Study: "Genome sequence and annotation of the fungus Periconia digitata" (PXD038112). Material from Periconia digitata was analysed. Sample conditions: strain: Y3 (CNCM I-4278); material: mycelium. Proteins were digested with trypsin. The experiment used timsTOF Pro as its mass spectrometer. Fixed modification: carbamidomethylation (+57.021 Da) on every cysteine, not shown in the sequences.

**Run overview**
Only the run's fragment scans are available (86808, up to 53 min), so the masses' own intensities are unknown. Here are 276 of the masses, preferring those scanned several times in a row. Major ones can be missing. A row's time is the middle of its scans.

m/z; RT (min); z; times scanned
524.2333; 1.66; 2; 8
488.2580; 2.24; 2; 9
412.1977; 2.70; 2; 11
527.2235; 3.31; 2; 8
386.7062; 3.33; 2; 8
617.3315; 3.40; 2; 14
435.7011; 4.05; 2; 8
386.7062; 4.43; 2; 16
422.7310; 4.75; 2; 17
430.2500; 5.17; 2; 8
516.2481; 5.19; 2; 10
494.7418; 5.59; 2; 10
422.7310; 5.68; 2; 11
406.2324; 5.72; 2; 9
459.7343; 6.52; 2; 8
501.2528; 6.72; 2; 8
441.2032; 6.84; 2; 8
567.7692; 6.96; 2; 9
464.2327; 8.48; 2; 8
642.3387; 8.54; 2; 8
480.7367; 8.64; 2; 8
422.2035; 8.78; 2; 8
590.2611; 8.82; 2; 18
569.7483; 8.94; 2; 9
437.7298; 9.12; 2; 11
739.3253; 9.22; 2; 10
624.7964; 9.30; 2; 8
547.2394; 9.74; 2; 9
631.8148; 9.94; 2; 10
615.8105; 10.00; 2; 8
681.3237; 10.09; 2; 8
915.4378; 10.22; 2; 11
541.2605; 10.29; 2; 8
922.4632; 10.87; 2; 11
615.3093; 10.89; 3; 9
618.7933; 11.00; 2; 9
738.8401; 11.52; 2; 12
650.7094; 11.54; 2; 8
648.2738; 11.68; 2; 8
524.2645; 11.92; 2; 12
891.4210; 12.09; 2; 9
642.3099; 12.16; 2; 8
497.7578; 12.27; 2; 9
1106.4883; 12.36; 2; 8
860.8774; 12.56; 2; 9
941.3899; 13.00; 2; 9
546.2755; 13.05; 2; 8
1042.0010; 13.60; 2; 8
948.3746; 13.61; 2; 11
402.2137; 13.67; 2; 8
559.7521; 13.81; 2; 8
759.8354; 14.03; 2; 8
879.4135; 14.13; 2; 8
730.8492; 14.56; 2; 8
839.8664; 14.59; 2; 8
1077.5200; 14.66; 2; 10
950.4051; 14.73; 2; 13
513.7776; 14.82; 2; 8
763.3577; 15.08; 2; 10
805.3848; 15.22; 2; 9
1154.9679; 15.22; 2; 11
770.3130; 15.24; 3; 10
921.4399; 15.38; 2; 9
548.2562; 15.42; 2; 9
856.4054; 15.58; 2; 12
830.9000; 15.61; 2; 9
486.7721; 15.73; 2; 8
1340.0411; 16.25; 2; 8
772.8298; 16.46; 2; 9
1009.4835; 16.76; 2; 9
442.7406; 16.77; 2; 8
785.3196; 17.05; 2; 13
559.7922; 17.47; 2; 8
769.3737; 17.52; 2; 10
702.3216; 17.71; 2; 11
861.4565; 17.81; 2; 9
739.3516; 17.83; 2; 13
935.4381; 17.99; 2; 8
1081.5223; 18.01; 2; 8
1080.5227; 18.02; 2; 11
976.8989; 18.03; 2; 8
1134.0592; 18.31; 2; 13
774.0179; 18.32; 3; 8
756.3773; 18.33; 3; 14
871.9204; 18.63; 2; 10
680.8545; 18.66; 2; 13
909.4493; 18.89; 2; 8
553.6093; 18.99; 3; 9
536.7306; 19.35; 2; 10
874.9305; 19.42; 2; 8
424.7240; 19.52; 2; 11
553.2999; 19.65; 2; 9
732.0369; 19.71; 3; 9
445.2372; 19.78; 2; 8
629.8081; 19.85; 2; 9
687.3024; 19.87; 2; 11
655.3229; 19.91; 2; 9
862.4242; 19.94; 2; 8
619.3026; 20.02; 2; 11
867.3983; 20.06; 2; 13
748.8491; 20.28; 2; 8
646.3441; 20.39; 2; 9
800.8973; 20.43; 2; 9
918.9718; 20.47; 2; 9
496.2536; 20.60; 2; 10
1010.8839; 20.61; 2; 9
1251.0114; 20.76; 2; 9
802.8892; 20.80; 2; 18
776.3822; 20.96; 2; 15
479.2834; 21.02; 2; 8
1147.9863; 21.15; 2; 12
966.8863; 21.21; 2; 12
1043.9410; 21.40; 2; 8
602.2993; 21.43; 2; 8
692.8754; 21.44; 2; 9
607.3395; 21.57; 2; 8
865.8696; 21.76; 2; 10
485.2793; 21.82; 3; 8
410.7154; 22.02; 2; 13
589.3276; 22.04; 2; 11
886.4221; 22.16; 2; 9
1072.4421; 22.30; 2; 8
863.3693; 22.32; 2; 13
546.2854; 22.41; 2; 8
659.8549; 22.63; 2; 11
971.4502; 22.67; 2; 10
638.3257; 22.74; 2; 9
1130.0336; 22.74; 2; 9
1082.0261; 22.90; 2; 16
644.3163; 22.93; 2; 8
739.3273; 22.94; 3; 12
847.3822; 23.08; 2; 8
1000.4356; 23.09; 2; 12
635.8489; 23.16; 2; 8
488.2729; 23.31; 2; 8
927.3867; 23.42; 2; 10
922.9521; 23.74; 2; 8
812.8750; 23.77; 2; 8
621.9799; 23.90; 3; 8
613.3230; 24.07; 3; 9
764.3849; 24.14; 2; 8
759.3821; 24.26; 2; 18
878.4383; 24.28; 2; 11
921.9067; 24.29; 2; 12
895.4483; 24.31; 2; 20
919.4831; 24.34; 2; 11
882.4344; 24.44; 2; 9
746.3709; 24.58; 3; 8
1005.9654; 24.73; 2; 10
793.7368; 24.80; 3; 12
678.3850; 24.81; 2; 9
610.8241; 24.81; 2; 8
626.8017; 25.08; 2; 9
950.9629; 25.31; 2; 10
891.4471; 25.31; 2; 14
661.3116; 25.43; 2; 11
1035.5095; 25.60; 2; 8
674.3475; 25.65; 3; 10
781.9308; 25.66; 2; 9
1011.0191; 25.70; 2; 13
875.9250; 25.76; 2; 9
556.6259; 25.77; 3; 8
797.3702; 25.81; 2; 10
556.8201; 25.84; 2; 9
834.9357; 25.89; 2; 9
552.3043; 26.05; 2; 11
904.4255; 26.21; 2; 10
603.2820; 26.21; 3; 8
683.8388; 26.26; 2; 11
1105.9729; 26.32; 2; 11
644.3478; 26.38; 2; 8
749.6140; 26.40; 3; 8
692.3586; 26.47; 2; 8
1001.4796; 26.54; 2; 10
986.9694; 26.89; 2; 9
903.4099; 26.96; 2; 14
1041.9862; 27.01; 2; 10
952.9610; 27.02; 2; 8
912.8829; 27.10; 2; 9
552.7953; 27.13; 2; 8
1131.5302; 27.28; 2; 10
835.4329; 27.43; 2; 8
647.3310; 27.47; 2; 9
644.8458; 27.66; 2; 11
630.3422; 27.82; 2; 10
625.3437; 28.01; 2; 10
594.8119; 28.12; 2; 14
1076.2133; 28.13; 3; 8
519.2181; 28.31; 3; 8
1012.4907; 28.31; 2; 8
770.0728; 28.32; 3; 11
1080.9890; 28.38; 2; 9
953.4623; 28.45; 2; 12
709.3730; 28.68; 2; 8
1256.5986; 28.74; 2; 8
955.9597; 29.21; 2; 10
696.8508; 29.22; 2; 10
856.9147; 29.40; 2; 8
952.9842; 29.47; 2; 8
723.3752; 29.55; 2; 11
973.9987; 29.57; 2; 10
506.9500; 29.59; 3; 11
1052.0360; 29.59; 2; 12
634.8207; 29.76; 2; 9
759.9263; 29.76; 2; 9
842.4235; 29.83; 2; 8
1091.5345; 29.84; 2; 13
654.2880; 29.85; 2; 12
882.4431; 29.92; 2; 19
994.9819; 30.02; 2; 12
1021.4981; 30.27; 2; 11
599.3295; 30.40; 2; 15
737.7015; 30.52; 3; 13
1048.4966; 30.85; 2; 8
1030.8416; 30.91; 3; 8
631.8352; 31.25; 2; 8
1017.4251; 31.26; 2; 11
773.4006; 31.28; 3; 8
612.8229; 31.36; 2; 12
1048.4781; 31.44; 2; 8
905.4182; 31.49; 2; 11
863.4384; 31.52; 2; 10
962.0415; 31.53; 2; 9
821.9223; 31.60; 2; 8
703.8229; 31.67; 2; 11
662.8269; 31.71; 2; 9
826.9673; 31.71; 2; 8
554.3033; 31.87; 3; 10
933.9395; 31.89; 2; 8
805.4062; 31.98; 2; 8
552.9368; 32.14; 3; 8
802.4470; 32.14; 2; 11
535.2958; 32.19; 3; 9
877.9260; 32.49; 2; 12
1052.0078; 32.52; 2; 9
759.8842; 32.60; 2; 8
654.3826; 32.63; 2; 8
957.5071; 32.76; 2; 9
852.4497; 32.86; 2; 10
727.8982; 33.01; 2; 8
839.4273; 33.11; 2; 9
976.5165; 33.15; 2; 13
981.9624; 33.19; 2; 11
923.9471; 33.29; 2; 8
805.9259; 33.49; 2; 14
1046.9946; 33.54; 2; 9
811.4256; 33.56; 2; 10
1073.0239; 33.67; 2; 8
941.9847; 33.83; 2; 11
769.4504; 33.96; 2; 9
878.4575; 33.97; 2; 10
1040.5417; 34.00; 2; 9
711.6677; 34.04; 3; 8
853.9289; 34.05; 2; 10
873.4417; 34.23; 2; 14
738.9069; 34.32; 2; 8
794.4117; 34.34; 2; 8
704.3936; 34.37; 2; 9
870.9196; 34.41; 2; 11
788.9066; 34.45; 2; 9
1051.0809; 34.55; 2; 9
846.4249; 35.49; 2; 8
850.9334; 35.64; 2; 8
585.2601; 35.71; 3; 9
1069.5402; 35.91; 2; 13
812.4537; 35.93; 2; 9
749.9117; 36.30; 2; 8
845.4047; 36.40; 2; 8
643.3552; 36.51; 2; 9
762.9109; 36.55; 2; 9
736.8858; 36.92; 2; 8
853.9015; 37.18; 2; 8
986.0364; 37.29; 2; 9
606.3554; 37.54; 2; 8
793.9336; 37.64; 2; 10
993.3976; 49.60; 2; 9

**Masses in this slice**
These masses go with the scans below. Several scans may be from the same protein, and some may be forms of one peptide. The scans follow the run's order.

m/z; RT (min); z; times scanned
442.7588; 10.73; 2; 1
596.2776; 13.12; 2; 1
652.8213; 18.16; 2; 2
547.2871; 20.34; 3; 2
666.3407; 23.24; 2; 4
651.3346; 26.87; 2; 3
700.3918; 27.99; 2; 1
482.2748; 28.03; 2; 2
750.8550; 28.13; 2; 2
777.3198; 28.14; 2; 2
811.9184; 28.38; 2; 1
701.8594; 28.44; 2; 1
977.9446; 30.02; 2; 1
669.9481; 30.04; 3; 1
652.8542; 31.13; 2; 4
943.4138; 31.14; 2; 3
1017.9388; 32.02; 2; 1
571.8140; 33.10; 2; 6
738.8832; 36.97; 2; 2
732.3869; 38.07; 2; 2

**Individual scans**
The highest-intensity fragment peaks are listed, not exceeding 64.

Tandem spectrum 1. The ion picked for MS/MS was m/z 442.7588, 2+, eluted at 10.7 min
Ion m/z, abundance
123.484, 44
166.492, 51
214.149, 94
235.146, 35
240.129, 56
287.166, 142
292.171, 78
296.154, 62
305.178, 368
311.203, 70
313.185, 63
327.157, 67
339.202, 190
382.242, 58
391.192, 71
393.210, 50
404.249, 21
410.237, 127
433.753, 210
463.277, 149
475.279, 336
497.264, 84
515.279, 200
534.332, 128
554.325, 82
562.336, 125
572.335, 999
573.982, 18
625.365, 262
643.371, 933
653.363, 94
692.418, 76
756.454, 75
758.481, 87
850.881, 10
Fragment ions: y3 +ASK 305.18; y4 +V 404.25; y5 +A 475.28; y6 +P 572.34; y7 +A 643.37; y8 +I 756.45; b3 +QIA 313.19; b4 +P 410.24; y3-H2O 287.17; y6-H2O 554.33; y7-H2O 625.37; b3-NH3 296.15; b4-NH3 393.21; b6-H2O 562.34; a2 214.15; a4 382.24; prec-H2O++ 433.75; int. APAV 339.20
Putative IDs: {"QIAPAVASK": 0.99}

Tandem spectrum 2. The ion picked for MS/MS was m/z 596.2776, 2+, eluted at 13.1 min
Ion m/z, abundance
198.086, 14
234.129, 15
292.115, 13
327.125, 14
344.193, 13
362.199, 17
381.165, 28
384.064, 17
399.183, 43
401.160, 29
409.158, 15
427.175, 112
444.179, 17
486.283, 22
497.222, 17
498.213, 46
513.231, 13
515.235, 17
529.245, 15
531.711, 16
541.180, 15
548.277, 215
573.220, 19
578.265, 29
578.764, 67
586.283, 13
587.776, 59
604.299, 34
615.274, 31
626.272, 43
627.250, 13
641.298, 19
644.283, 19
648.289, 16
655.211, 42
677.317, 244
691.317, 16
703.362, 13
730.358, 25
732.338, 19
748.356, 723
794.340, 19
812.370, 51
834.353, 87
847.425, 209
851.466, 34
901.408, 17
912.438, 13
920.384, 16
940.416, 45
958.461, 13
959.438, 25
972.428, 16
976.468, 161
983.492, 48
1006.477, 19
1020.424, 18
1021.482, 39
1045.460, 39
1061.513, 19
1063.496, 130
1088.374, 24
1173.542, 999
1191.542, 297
Fragment ions: y3 +QSK 362.20; y4 +W 548.28; y5 +E 677.32; y6 +A 748.36; y7 +V 847.43; y8 +E 976.47; y9 +S 1063.50; b5 515.24; b6 +E 644.28; b9 +WQS 1045.46; y3-H2O 344.19; y8-H2O 958.46; y8-NH3 959.44; b2-H2O 198.09; b3-H2O 327.13; b4-NH3 427.18; b5-NH3 498.21; b6-H2O 626.27; b6-NH3 627.25; b8-H2O 940.42
Putative IDs: {"QSEVAEWQSK": 0.99}

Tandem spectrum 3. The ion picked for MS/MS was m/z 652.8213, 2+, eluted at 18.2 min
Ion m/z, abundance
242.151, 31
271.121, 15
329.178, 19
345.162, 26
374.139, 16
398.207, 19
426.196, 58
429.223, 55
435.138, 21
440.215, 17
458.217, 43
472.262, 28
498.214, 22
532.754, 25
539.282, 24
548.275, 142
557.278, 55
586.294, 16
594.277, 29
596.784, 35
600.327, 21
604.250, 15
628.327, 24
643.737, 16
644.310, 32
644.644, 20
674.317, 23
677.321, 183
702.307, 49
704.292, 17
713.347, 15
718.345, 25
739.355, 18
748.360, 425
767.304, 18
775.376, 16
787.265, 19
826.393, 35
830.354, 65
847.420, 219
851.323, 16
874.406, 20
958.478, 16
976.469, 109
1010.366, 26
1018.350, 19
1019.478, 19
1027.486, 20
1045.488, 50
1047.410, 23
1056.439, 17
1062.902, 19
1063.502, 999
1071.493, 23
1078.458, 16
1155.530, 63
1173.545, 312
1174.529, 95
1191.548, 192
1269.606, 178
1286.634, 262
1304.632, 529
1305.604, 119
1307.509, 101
Against scan 2, the neutral mass is about 113.09 Da heavier. Recurring here: that scan's y4, y5, y6, y7, y8 and y9. Moved by the same mass: that scan's b5 to 628.33 (b6 here).
Fragment ions: y4 548.28; y5 +E 677.32; y6 +A 748.36; y7 +V 847.42; y8 +E 976.47; y9 +S 1063.50; y10 +Q 1191.55; b2 +LQ 242.15; b3 +S 329.18; b4 +E 458.22; b5 +V 557.28; b6 +A 628.33; b9 +EWQ 1071.49; y8-H2O 958.48; y9-H2O 1045.49; y10-H2O 1173.55; y10-NH3 1174.53; b4-H2O 440.22; b5-H2O 539.28; b7-H2O 739.36; a6 600.33; prec-NH3++ 644.31; prec 1304.63
Putative IDs: {"LQSEVAEWQSK": 0.99}

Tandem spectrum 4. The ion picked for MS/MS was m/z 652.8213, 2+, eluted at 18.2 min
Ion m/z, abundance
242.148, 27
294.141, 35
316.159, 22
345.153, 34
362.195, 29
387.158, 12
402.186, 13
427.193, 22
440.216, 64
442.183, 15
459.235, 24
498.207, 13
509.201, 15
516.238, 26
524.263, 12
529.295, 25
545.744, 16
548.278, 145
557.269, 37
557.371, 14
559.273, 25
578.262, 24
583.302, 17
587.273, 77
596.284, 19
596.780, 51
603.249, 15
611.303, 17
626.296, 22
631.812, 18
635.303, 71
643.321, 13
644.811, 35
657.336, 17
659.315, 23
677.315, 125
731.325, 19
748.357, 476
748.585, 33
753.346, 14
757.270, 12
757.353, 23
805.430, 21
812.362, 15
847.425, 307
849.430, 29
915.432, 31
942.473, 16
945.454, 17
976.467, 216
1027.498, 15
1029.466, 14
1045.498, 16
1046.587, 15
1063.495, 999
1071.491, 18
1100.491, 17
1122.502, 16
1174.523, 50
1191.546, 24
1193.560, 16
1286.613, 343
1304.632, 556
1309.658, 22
Same precursor as scan 3 and at about the same time. Recurring here: that scan's b9, y4, y5, y6, y7, y8, y9 and y10.
Fragment ions: y4 548.28; y5 +E 677.32; y6 +A 748.36; y7 +V 847.43; y8 +E 976.47; y9 +S 1063.50; y10 +Q 1191.55; y10++ 596.28; b2 +LQ 242.15; b9 1071.49; y5-H2O 659.32; y6-NH3 731.33; y10-NH3 1174.52; y10-H2O++ 587.27; b4-H2O 440.22; b6-NH3 611.30; prec 1304.63
Putative IDs: {"LQSEVAEWQSK": 0.99}

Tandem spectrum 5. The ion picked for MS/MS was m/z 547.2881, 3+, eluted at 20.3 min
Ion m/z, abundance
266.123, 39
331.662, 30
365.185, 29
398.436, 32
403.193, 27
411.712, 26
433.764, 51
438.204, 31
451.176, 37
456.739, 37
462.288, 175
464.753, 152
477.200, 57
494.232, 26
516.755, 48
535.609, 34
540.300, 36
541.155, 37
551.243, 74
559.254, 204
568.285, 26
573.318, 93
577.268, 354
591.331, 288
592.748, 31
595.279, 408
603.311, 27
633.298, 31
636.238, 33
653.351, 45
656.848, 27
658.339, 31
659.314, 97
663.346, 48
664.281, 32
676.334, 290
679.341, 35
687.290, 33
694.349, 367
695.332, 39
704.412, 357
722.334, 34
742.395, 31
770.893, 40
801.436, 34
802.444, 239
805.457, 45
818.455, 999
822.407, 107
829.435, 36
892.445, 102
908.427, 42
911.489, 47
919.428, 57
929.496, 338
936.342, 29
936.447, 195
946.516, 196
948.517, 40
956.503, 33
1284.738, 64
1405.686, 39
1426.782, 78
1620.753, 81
Fragment ions: y4 462.29; y5 +E 591.33; y6 +L 704.41; y7 +N 818.46; y8 +Q 946.52; b2 +QH 266.12; b4 +VE 494.23; b5 +T 595.28; b6 +V 694.35; b7 +Q 822.41; b7++ 411.71; b8 +N 936.45; y5-H2O 573.32; y7-NH3 801.44; y8-NH3 929.50; y8-H2O++ 464.75; b4-NH3 477.20; b5-H2O 577.27; b6-H2O 676.33; b7-NH3++ 403.19; b8-NH3 919.43; b9-NH3++ 516.76
Putative IDs: {"QHVETVQNLETTLK": 0.99}

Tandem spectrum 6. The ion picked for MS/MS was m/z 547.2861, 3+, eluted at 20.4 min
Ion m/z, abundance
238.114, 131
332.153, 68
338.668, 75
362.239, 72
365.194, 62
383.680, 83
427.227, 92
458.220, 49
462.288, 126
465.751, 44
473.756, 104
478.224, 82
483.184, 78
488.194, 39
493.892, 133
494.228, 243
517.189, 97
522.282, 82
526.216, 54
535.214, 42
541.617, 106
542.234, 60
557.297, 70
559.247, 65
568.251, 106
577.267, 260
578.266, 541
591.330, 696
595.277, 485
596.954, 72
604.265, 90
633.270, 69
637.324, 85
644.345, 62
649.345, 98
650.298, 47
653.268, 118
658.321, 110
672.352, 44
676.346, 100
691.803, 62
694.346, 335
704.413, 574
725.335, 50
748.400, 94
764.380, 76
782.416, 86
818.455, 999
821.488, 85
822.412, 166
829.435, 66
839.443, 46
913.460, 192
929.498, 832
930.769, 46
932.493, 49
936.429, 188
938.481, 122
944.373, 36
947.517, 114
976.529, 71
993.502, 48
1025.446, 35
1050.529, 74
Same precursor as scan 5 and at about the same time. Recurring here: scan 5's b4, b5, b6, b7, y4, y5, y6 and y7.
Fragment ions: y4 462.29; y5 +E 591.33; y6 +L 704.41; y7 +N 818.46; y8++ +Q 473.76; b3 +QHV 365.19; b4 +E 494.23; b5 +T 595.28; b6 +V 694.35; b7 +Q 822.41; b5-H2O 577.27; b6-H2O++ 338.67; prec-NH3+++ 541.62; int. ETVQ 458.22
Putative IDs: {"QHVETVQNLETTLK": 0.98}

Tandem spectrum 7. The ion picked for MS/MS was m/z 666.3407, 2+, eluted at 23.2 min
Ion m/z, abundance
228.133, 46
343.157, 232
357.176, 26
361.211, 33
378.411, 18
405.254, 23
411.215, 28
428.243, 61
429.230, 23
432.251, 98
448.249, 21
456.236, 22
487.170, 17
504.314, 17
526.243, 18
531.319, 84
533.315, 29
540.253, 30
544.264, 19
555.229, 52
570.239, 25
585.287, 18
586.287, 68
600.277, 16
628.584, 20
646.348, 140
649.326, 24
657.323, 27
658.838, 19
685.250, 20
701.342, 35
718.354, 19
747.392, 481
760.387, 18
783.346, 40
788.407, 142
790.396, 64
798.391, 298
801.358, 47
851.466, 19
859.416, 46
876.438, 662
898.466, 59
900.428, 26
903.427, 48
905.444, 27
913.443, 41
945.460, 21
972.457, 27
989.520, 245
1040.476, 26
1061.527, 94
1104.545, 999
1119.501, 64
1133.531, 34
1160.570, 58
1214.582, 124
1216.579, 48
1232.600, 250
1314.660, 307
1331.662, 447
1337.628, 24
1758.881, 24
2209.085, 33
Fragment ions: y3 +SVR 361.21; y4 +A 432.25; y5 +V 531.32; y6 +D 646.35; y7 +T 747.39; y8 +E 876.44; y9 +L 989.52; y10 +D 1104.55; y11 +Q 1232.60; b2 +VQ 228.13; b3 +D 343.16; b4 +L 456.24; b5 +E 585.29; b7 +TD 801.36; b8 +V 900.43; y8-NH3 859.42; y10-NH3++ 544.26; y11-H2O 1214.58; b7-H2O 783.35; b10-H2O 1040.48; prec-H2O++ 657.32; int. QDL 357.18
Putative IDs: {"VQDLETDVASVR": 0.99}

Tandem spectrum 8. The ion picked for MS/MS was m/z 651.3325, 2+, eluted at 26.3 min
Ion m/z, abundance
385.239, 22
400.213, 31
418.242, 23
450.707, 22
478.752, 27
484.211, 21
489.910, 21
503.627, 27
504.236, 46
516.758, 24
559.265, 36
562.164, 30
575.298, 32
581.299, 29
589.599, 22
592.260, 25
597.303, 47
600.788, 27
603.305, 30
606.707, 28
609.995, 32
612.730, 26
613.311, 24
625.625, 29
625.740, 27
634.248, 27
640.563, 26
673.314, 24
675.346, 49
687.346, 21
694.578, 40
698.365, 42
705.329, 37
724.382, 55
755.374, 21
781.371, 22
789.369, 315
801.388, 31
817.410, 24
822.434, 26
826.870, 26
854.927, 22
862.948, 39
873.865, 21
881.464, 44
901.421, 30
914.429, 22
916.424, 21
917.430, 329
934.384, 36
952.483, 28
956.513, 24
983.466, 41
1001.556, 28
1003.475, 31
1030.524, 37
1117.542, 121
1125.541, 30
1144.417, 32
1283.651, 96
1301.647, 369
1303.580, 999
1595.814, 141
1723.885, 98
Fragment ions: y4 504.24; y5 +V 603.31; y7 +DA 789.37; y8 +Q 917.43; y9 +L 1030.52; y10 +S 1117.54; y10++ 559.27; b4 385.24; y8-NH3++ 450.71
Putative IDs: {"LASLQDAVEEAR": 0.99}

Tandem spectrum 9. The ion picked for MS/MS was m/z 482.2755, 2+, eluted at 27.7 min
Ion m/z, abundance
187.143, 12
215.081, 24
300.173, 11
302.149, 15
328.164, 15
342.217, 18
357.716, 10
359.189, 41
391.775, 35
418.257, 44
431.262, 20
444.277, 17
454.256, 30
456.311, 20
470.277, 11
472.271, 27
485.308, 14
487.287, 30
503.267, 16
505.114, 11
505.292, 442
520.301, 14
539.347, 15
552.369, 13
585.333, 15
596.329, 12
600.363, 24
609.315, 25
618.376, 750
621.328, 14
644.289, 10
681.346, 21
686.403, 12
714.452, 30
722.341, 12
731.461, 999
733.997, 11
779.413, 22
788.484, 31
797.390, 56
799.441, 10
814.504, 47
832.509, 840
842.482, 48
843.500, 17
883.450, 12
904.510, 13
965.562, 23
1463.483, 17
Fragment ions: y5 505.29; y6 +I 618.38; y7 +L 731.46; y8 +T 832.51; y5-H2O 487.29; y6-H2O 600.36; y7-NH3 714.45; y8-H2O 814.50; b2-H2O 215.08; b3-H2O 328.16; b8-H2O 799.44
Putative IDs: {"MTLISGLTK": 0.99}

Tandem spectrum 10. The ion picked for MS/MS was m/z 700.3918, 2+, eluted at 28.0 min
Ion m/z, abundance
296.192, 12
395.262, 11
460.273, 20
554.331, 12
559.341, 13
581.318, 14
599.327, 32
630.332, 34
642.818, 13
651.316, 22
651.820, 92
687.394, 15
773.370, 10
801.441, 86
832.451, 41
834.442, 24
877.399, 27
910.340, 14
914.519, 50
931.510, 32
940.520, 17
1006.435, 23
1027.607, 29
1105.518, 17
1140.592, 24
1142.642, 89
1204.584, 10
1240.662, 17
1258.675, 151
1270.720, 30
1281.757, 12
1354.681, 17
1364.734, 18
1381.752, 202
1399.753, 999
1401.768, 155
Fragment ions: y4 460.27; y5 +V 559.34; y6 +Q 687.39; y7 +N 801.44; y8 +L 914.52; y9 +L 1027.61; y10 +D 1142.64; y11 +K 1270.72; b5 599.33; b8 +NQV 940.52; b10 +AE 1140.59; b5-H2O 581.32
Putative IDs: {"EKDLLNQVAELK": 0.99}

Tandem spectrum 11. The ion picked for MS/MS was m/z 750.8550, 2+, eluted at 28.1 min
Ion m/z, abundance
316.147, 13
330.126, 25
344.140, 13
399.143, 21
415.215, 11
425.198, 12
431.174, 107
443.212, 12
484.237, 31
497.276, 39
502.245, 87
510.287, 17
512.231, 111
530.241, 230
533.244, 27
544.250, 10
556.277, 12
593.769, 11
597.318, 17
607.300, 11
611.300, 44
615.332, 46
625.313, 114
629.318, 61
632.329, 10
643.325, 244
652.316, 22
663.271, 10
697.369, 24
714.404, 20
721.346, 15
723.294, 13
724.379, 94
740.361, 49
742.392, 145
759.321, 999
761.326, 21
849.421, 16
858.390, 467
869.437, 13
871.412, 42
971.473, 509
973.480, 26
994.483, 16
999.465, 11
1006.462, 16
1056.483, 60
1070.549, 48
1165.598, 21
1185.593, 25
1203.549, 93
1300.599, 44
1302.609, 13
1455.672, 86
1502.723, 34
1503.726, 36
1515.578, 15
Fragment ions: y7 759.32; y8 +V 858.39; y9 +I 971.47; y10 +V 1070.55; y12 +DD 1300.60; b3 +SID 316.15; b4 +D 431.17; b5 +V 530.24; b6 +I 643.33; b7 +V 742.39; b5-H2O 512.23; b6-H2O 625.31; b7-H2O 724.38; a5 502.25; a6 615.33; int. DDV 330.13; int. IDD 344.14; int. IDDV 443.21
Putative IDs: {"SIDDVIVPEGDDAR": 0.90}

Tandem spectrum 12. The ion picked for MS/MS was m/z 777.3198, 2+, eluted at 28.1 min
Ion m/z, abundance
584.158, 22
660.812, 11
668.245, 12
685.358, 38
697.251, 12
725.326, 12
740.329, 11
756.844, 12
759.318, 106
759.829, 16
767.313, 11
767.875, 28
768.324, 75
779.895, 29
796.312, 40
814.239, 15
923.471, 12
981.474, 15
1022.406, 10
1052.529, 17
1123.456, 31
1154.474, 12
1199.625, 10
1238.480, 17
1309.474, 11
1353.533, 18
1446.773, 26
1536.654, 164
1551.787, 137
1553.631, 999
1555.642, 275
Fragment ions: y10 1123.46; y11 +D 1238.48; y12 +D 1353.53; y12-H2O++ 668.25; prec-H2O++ 768.32; prec 1553.63
Putative IDs: {"SIDDVIVPEGDDAR with an iron(III) ion in place of three protons (+52.911 Da); the site is not settled": 0.40}

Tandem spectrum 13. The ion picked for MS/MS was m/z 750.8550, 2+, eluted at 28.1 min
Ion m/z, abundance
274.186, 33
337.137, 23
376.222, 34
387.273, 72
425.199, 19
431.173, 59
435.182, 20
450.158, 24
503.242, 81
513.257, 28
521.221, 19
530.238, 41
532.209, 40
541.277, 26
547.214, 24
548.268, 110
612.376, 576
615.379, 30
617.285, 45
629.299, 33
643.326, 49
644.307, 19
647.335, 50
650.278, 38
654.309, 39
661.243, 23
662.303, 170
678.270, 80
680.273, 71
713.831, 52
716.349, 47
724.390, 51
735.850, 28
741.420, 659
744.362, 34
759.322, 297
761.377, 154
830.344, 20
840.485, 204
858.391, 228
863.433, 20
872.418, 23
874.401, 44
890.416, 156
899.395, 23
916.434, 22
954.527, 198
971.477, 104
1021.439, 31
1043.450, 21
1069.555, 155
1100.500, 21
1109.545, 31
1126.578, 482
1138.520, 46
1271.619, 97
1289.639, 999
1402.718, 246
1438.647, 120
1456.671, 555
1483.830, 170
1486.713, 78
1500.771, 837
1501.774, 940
The same precursor as scan 11 and at about the same time. The peaks in common include that scan's b4, b5, b6, y7, y8 and y9.
Fragment ions: y7 759.32; y8 +V 858.39; y9 +I 971.48; b4 431.17; b5 +V 530.24; b6 +I 643.33; b7-H2O 724.39
Putative IDs: {"SIDDVIVPEGDDAR": 0.90}
Another precursor seems to contribute: VLYGDNVEPQLVR (2+), giving y2 274.19; b3 376.22; b5 548.27; y5 612.38; y6 741.42; b7 761.38; y7 840.49; b8 890.42; y8 954.53; y9 1069.56; y10 1126.58; y11 1289.64; y12 1402.72

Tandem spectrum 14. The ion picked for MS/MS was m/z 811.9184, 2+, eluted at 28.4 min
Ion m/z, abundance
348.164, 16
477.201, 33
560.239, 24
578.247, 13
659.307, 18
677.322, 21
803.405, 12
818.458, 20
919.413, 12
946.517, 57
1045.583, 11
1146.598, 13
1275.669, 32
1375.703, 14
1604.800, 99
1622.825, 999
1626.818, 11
Compared with scan 5, this peptide measures about 17.02 Da lighter. The peaks in common include that scan's y7 and y8. Shifted by that mass: that scan's b4 to 477.20, b5 to 578.25, b6 to 677.32, b8 to 919.41.
Fragment ions: y7 818.46; y8 +Q 946.52; y9 +V 1045.58; y11 +ET 1275.67; b3 +[Gln->pyro-Glu]-QHV 348.16; b4 +E 477.20; b5 +T 578.25; b6 +V 677.32; b8 +QN 919.41; b5-H2O 560.24; b6-H2O 659.31; prec-NH3++ 803.41; prec 1622.83
Putative IDs: {"[Gln->pyro-Glu]-QHVETVQNLETTLK": 0.90}

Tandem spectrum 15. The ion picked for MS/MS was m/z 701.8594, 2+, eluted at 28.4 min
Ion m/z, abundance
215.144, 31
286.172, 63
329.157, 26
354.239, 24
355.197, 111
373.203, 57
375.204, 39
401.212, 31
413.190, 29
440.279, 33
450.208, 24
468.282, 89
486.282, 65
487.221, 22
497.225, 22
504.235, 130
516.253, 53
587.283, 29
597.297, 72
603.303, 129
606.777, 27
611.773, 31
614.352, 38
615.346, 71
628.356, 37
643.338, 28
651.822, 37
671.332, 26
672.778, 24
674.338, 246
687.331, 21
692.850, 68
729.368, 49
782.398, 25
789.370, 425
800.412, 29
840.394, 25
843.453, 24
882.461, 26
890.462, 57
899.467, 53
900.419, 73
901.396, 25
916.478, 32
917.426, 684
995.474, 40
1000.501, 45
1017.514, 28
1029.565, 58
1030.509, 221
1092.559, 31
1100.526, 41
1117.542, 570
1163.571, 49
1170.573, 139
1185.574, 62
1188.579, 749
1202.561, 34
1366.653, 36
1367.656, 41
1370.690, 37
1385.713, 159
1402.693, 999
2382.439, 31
Against scan 8, this peptide measures about 101.05 Da heavier. Shared peaks include that scan's y4, y5, y7, y8, y9 and y10. Shifted by that mass: that scan's b4 to 486.28 (b5 here).
Fragment ions: y3 +EAR 375.20; y4 +E 504.24; y5 +V 603.30; y6 +A 674.34; y7 +D 789.37; y8 +Q 917.43; y9 +L 1030.51; y10 +S 1117.54; y11 +A 1188.58; b3 +TLA 286.17; b4 +S 373.20; b5 +L 486.28; b6 +Q 614.35; b7 +D 729.37; b8 +A 800.41; b9 +V 899.47; y4-NH3 487.22; y6-NH3++ 329.16; y8-NH3 900.42; y8-H2O++ 450.21; y10-NH3 1100.53; y11-H2O 1170.57; b4-H2O 355.20; b5-H2O 468.28; b8-H2O 782.40; b9-NH3 882.46; prec-H2O++ 692.85
Putative IDs: {"TLASLQDAVEEAR": 0.99}

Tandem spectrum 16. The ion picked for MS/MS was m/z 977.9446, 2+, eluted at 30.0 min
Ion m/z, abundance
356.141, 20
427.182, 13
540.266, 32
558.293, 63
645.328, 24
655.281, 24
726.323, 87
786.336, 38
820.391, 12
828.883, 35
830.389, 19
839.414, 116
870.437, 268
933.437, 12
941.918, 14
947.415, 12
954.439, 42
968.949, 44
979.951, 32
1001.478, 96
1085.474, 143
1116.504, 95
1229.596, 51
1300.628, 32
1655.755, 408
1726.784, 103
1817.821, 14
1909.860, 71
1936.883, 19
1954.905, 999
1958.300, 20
Fragment ions: y5 558.29; y6 +S 645.33; y8 +PQ 870.44; y9 +M 1001.48; y10 +D 1116.50; y11 +I 1229.60; y12 +A 1300.63; y15 +PEE 1655.76; y16 +A 1726.78; b6 655.28; b7 +A 726.32; b8 +I 839.41; b9 +D 954.44; b10 +M 1085.47; prec-H2O++ 968.95; prec 1954.91; int. PEE 356.14; int. APEE 427.18; int. PEEAI 540.27
Putative IDs: {"DLAPEEAIDMPQSPAQSR": 0.99}

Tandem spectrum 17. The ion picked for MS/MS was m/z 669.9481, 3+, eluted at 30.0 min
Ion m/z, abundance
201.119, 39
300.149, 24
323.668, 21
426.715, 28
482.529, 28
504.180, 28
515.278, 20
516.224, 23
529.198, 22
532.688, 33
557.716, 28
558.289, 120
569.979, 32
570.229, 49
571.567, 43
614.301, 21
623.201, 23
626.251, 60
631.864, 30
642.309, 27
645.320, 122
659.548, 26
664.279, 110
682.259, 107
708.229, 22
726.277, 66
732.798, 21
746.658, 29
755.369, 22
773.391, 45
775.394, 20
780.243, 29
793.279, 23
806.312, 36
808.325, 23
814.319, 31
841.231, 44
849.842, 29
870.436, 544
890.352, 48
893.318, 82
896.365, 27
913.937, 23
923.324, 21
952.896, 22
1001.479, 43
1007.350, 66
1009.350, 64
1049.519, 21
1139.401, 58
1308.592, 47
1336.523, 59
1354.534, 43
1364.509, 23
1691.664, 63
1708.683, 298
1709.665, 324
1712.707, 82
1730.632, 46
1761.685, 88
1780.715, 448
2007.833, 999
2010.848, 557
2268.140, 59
Fragment ions: y5 558.29; y6 +S 645.32; y7 +Q 773.39; y8 +P 870.44; y9 +M 1001.48; y14++ 806.31; y15 +P 1708.68; y15+++ 570.23; y16++ +A 890.35; b3 +DLA 300.15; b9 1007.35; y7-H2O 755.37; y8-H2O++ 426.72; y12-NH3++ 642.31; y15-NH3 1691.66; y16-H2O 1761.69; a2 201.12; prec-NH3+++ 664.28
Putative IDs: {"DLAPEEAIDMPQSPAQSR + an iron(III) ion in place of three protons (+52.911 Da) (site open)": 0.40}

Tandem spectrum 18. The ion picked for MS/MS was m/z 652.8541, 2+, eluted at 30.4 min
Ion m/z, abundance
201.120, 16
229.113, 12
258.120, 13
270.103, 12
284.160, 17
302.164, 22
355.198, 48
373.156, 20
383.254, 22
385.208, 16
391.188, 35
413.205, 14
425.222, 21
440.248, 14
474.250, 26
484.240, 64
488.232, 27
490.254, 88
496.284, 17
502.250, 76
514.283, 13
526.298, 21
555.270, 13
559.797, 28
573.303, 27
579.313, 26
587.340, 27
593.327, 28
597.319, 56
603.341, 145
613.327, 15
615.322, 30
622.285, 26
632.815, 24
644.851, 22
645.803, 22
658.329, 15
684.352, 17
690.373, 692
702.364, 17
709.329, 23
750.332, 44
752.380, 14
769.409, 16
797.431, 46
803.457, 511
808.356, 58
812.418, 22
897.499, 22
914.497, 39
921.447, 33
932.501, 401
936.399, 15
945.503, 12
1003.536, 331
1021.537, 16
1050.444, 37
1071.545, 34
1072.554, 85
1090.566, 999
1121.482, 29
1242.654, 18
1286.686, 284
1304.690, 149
Fragment ions: y3 +ESR 391.19; y4 +V 490.25; y5 +L 603.34; y6 +S 690.37; y7 +L 803.46; y8 +E 932.50; y9 +A 1003.54; y10 +S 1090.57; b3 +TLS 302.16; b5 +AE 502.25; b6 +L 615.32; b7 +S 702.36; y8-H2O 914.50; y10-H2O 1072.55; y11-H2O++ 593.33; b3-H2O 284.16; b4-H2O 355.20; b5-H2O 484.24; b6-H2O 597.32; b7-H2O 684.35; b8-H2O 797.43; a5 474.25; a6 587.34; prec 1304.69; int. LS 201.12
Putative IDs: {"TLSAELSLVESR": 0.99}

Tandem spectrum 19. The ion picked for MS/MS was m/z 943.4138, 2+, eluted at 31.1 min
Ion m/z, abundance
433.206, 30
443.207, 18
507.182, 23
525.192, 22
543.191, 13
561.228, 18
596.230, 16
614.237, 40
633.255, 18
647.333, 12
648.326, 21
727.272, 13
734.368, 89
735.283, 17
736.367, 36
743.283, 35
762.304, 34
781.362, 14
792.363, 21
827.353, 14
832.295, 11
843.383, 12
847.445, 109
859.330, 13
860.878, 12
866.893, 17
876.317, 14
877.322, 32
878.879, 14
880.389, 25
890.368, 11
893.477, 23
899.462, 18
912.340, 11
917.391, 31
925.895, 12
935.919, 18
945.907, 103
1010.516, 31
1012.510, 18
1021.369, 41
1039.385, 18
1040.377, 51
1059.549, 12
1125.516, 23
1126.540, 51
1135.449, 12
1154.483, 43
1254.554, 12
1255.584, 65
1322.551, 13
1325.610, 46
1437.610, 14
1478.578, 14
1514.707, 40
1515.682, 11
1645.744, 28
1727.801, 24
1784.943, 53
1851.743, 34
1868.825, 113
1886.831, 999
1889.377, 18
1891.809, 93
Fragment ions: y3 +EER 433.21; y5 +TL 647.33; y6 +S 734.37; y7 +I 847.45; y8 +Y 1010.52; y11 +AED 1325.61; b8 876.32; b9 +Y 1039.39; b6-H2O 614.24; b7-H2O 743.28; b9-H2O 1021.37; b10-NH3 1135.45; b12-H2O 1322.55
Putative IDs: {"ENESTAEDYISTLEER": 0.90}

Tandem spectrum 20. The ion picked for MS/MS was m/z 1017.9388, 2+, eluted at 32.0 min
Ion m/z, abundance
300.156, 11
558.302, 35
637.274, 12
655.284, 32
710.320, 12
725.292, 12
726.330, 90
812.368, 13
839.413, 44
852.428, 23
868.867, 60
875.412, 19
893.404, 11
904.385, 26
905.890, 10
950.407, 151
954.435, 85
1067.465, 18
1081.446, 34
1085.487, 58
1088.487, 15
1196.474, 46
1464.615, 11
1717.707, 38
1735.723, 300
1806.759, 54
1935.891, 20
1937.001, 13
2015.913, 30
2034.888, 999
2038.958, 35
Relative to scan 16, this peptide measures about 79.99 Da heavier. Shared peaks include that scan's b6, b7, b8, b9, b10 and y5. Shifted by that mass: scan 16's y8 to 950.41, y9 to 1081.45, y10 to 1196.47, y15 to 1735.72, y16 to 1806.76.
Fragment ions: y5 558.30; y6 +S[Phospho] 725.29; y8 +PQ 950.41; y9 +M 1081.45; y10 +D 1196.47; y15 1735.72; y16 +A 1806.76; b3 +DLA 300.16; b6 +PEE 655.28; b7 +A 726.33; b8 +I 839.41; b9 +D 954.44; b10 +M 1085.49; y8-H3PO4 852.43; y15-H2O 1717.71; b6-H2O 637.27; b10-H2O 1067.47; prec 2034.89
Putative IDs: {"DLAPEEAIDMPQS[Phospho]PAQSR": 0.95}

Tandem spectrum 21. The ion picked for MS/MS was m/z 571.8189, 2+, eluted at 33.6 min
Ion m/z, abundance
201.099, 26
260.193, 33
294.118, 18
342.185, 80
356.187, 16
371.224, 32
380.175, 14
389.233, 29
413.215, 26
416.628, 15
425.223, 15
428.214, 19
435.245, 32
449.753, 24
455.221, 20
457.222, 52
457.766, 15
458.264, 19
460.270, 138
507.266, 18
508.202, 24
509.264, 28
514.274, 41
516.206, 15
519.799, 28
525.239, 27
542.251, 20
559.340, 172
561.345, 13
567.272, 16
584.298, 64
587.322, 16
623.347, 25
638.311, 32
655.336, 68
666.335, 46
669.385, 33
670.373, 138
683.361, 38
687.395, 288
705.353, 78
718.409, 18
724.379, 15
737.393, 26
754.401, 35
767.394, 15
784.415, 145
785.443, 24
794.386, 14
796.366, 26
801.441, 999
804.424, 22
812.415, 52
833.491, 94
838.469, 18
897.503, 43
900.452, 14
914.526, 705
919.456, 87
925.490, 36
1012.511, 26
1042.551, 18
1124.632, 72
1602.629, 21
Against scan 10, the neutral mass is about 257.15 Da lighter. Shared peaks include scan 10's y4, y5, y6, y7 and y8. Moved by the same mass: scan 10's b8 to 683.36 (b6 here).
Fragment ions: y2 +LK 260.19; y3 +E 389.23; y4 +A 460.27; y5 +V 559.34; y6 +Q 687.40; y7 +N 801.44; y8 +L 914.53; y8++ 457.77; b5 584.30; b6 +V 683.36; b7 +A 754.40; y3-H2O 371.22; y6-H2O 669.39; y6-NH3 670.37; y7-NH3 784.42; y8-NH3 897.50; b5-NH3 567.27; b6-NH3 666.34; int. LNQ 356.19
Putative IDs: {"DLLNQVAELK": 0.99}

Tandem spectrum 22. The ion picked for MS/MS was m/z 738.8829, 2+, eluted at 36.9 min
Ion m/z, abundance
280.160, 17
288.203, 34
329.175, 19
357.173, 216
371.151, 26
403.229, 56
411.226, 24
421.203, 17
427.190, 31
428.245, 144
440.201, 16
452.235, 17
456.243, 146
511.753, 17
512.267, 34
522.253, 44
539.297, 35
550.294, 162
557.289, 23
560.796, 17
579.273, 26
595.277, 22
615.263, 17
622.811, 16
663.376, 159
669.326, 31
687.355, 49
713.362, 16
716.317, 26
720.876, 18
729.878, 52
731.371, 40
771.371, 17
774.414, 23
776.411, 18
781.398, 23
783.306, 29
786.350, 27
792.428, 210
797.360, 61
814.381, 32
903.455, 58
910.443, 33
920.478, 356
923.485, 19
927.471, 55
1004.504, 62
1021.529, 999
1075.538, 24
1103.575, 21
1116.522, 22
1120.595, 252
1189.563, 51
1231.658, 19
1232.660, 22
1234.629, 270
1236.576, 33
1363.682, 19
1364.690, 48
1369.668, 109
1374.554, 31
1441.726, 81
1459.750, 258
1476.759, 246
Fragment ions: y2 +LR 288.20; y3 +D 403.23; y4 +F 550.29; y5 +L 663.38; y6 +E 792.43; y7 +Q 920.48; y8 +T 1021.53; y9 +V 1120.60; y9++ 560.80; y10 +N 1234.63; y11 +E 1363.68; b3 +LEN 357.17; b4 +V 456.24; b5 +T 557.29; b7 +QE 814.38; b8 +L 927.47; b10 +FD 1189.56; y6-H2O 774.41; y7-NH3 903.46; y7-NH3++ 452.24; y8-NH3 1004.50; y9-NH3 1103.58; b7-NH3 797.36; b8-NH3 910.44; a3 329.18; a4 428.25; prec-H2O++ 729.88; prec 1476.76
Putative IDs: {"LENVTQELFDLR": 0.99}

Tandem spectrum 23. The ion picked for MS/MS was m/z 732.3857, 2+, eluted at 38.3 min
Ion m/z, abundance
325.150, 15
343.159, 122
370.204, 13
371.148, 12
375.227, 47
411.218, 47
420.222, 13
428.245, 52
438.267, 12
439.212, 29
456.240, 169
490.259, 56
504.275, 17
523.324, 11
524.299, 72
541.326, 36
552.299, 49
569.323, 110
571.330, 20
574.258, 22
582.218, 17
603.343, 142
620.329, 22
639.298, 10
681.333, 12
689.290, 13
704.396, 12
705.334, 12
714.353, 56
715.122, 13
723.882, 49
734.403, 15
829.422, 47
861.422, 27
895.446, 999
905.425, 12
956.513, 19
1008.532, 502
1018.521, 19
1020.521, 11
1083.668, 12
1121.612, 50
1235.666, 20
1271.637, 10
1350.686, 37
Fragment ions: y3 +SIR 375.23; y4 +D 490.26; y5 +L 603.34; y7 +YE 895.45; y8 +L 1008.53; y9 +L 1121.61; y10 +N 1235.67; y11 +D 1350.69; b3 +LDN 343.16; b4 +L 456.24; b5 +L 569.32; b7 +YE 861.42; b3-H2O 325.15; b4-NH3 439.21; b5-NH3 552.30; b8-H2O 956.51; b11-H2O 1271.64; a4 428.25; prec-NH3++ 723.88; int. NLLY 504.28
Putative IDs: {"LDNLLYELDSIR": 0.99}

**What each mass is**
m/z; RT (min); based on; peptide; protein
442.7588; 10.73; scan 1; QIAPAVASK; Kinesin motor domain-containing protein (A0A9W4XDF8)
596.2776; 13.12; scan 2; QSEVAEWQSK; Kinesin motor domain-containing protein (A0A9W4XDF8)
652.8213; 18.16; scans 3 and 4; LQSEVAEWQSK; Kinesin motor domain-containing protein (A0A9W4XDF8)
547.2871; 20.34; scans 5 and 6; QHVETVQNLETTLK; Kinesin motor domain-containing protein (A0A9W4XDF8)
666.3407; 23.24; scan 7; VQDLETDVASVR; Kinesin motor domain-containing protein (A0A9W4XDF8)
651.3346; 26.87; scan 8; LASLQDAVEEAR; Kinesin motor domain-containing protein (A0A9W4XDF8)
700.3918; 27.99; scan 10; EKDLLNQVAELK; Kinesin motor domain-containing protein (A0A9W4XDF8)
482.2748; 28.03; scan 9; MTLISGLTK; Kinesin motor domain-containing protein (A0A9W4XDF8)
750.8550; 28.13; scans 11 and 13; SIDDVIVPEGDDAR; Kinesin motor domain-containing protein (A0A9W4XDF8)
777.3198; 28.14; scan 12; SIDDVIVPEGDDAR and an iron(III) ion in place of three protons (+52.911 Da), position not fixed by the fragments (only a guess); Kinesin motor domain-containing protein (A0A9W4XDF8), if the peptide is right
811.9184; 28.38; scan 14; [Gln->pyro-Glu]-QHVETVQNLETTLK; Kinesin motor domain-containing protein (A0A9W4XDF8)
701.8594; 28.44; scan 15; TLASLQDAVEEAR; Kinesin motor domain-containing protein (A0A9W4XDF8)
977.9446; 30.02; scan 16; DLAPEEAIDMPQSPAQSR; Kinesin motor domain-containing protein (A0A9W4XDF8)
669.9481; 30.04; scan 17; DLAPEEAIDMPQSPAQSR + an iron(III) ion in place of three protons (+52.911 Da) (site open) (only a guess); Kinesin motor domain-containing protein (A0A9W4XDF8), if the peptide is right
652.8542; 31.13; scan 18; TLSAELSLVESR; Kinesin motor domain-containing protein (A0A9W4XDF8)
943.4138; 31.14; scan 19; ENESTAEDYISTLEER; Kinesin motor domain-containing protein (A0A9W4XDF8)
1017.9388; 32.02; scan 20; DLAPEEAIDMPQS[Phospho]PAQSR; Kinesin motor domain-containing protein (A0A9W4XDF8)
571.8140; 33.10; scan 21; DLLNQVAELK; Kinesin motor domain-containing protein (A0A9W4XDF8)
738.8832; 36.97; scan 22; LENVTQELFDLR; Kinesin motor domain-containing protein (A0A9W4XDF8)
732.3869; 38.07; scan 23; LDNLLYELDSIR; Kinesin motor domain-containing protein (A0A9W4XDF8)

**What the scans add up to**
- Scans 1, 2, 3, 4, 5, 6, 7, 8, 9, 10, 11, 13, 14, 15, 16, 18, 19, 20, 21, 22 and 23: 16 peptides of Kinesin motor domain-containing protein (PDIGIT_LOCUS701, A0A9W4XDF8). These scans cover residues 662-677, 708-719, 801-818, 824-835, 858-870, 906-917, 1077-1088, 1095-1103, 1144-1155, 1172-1194, 1201-1211 and 1225-1238 of its 1738 residues. Scans 12 and 17 may belong here too.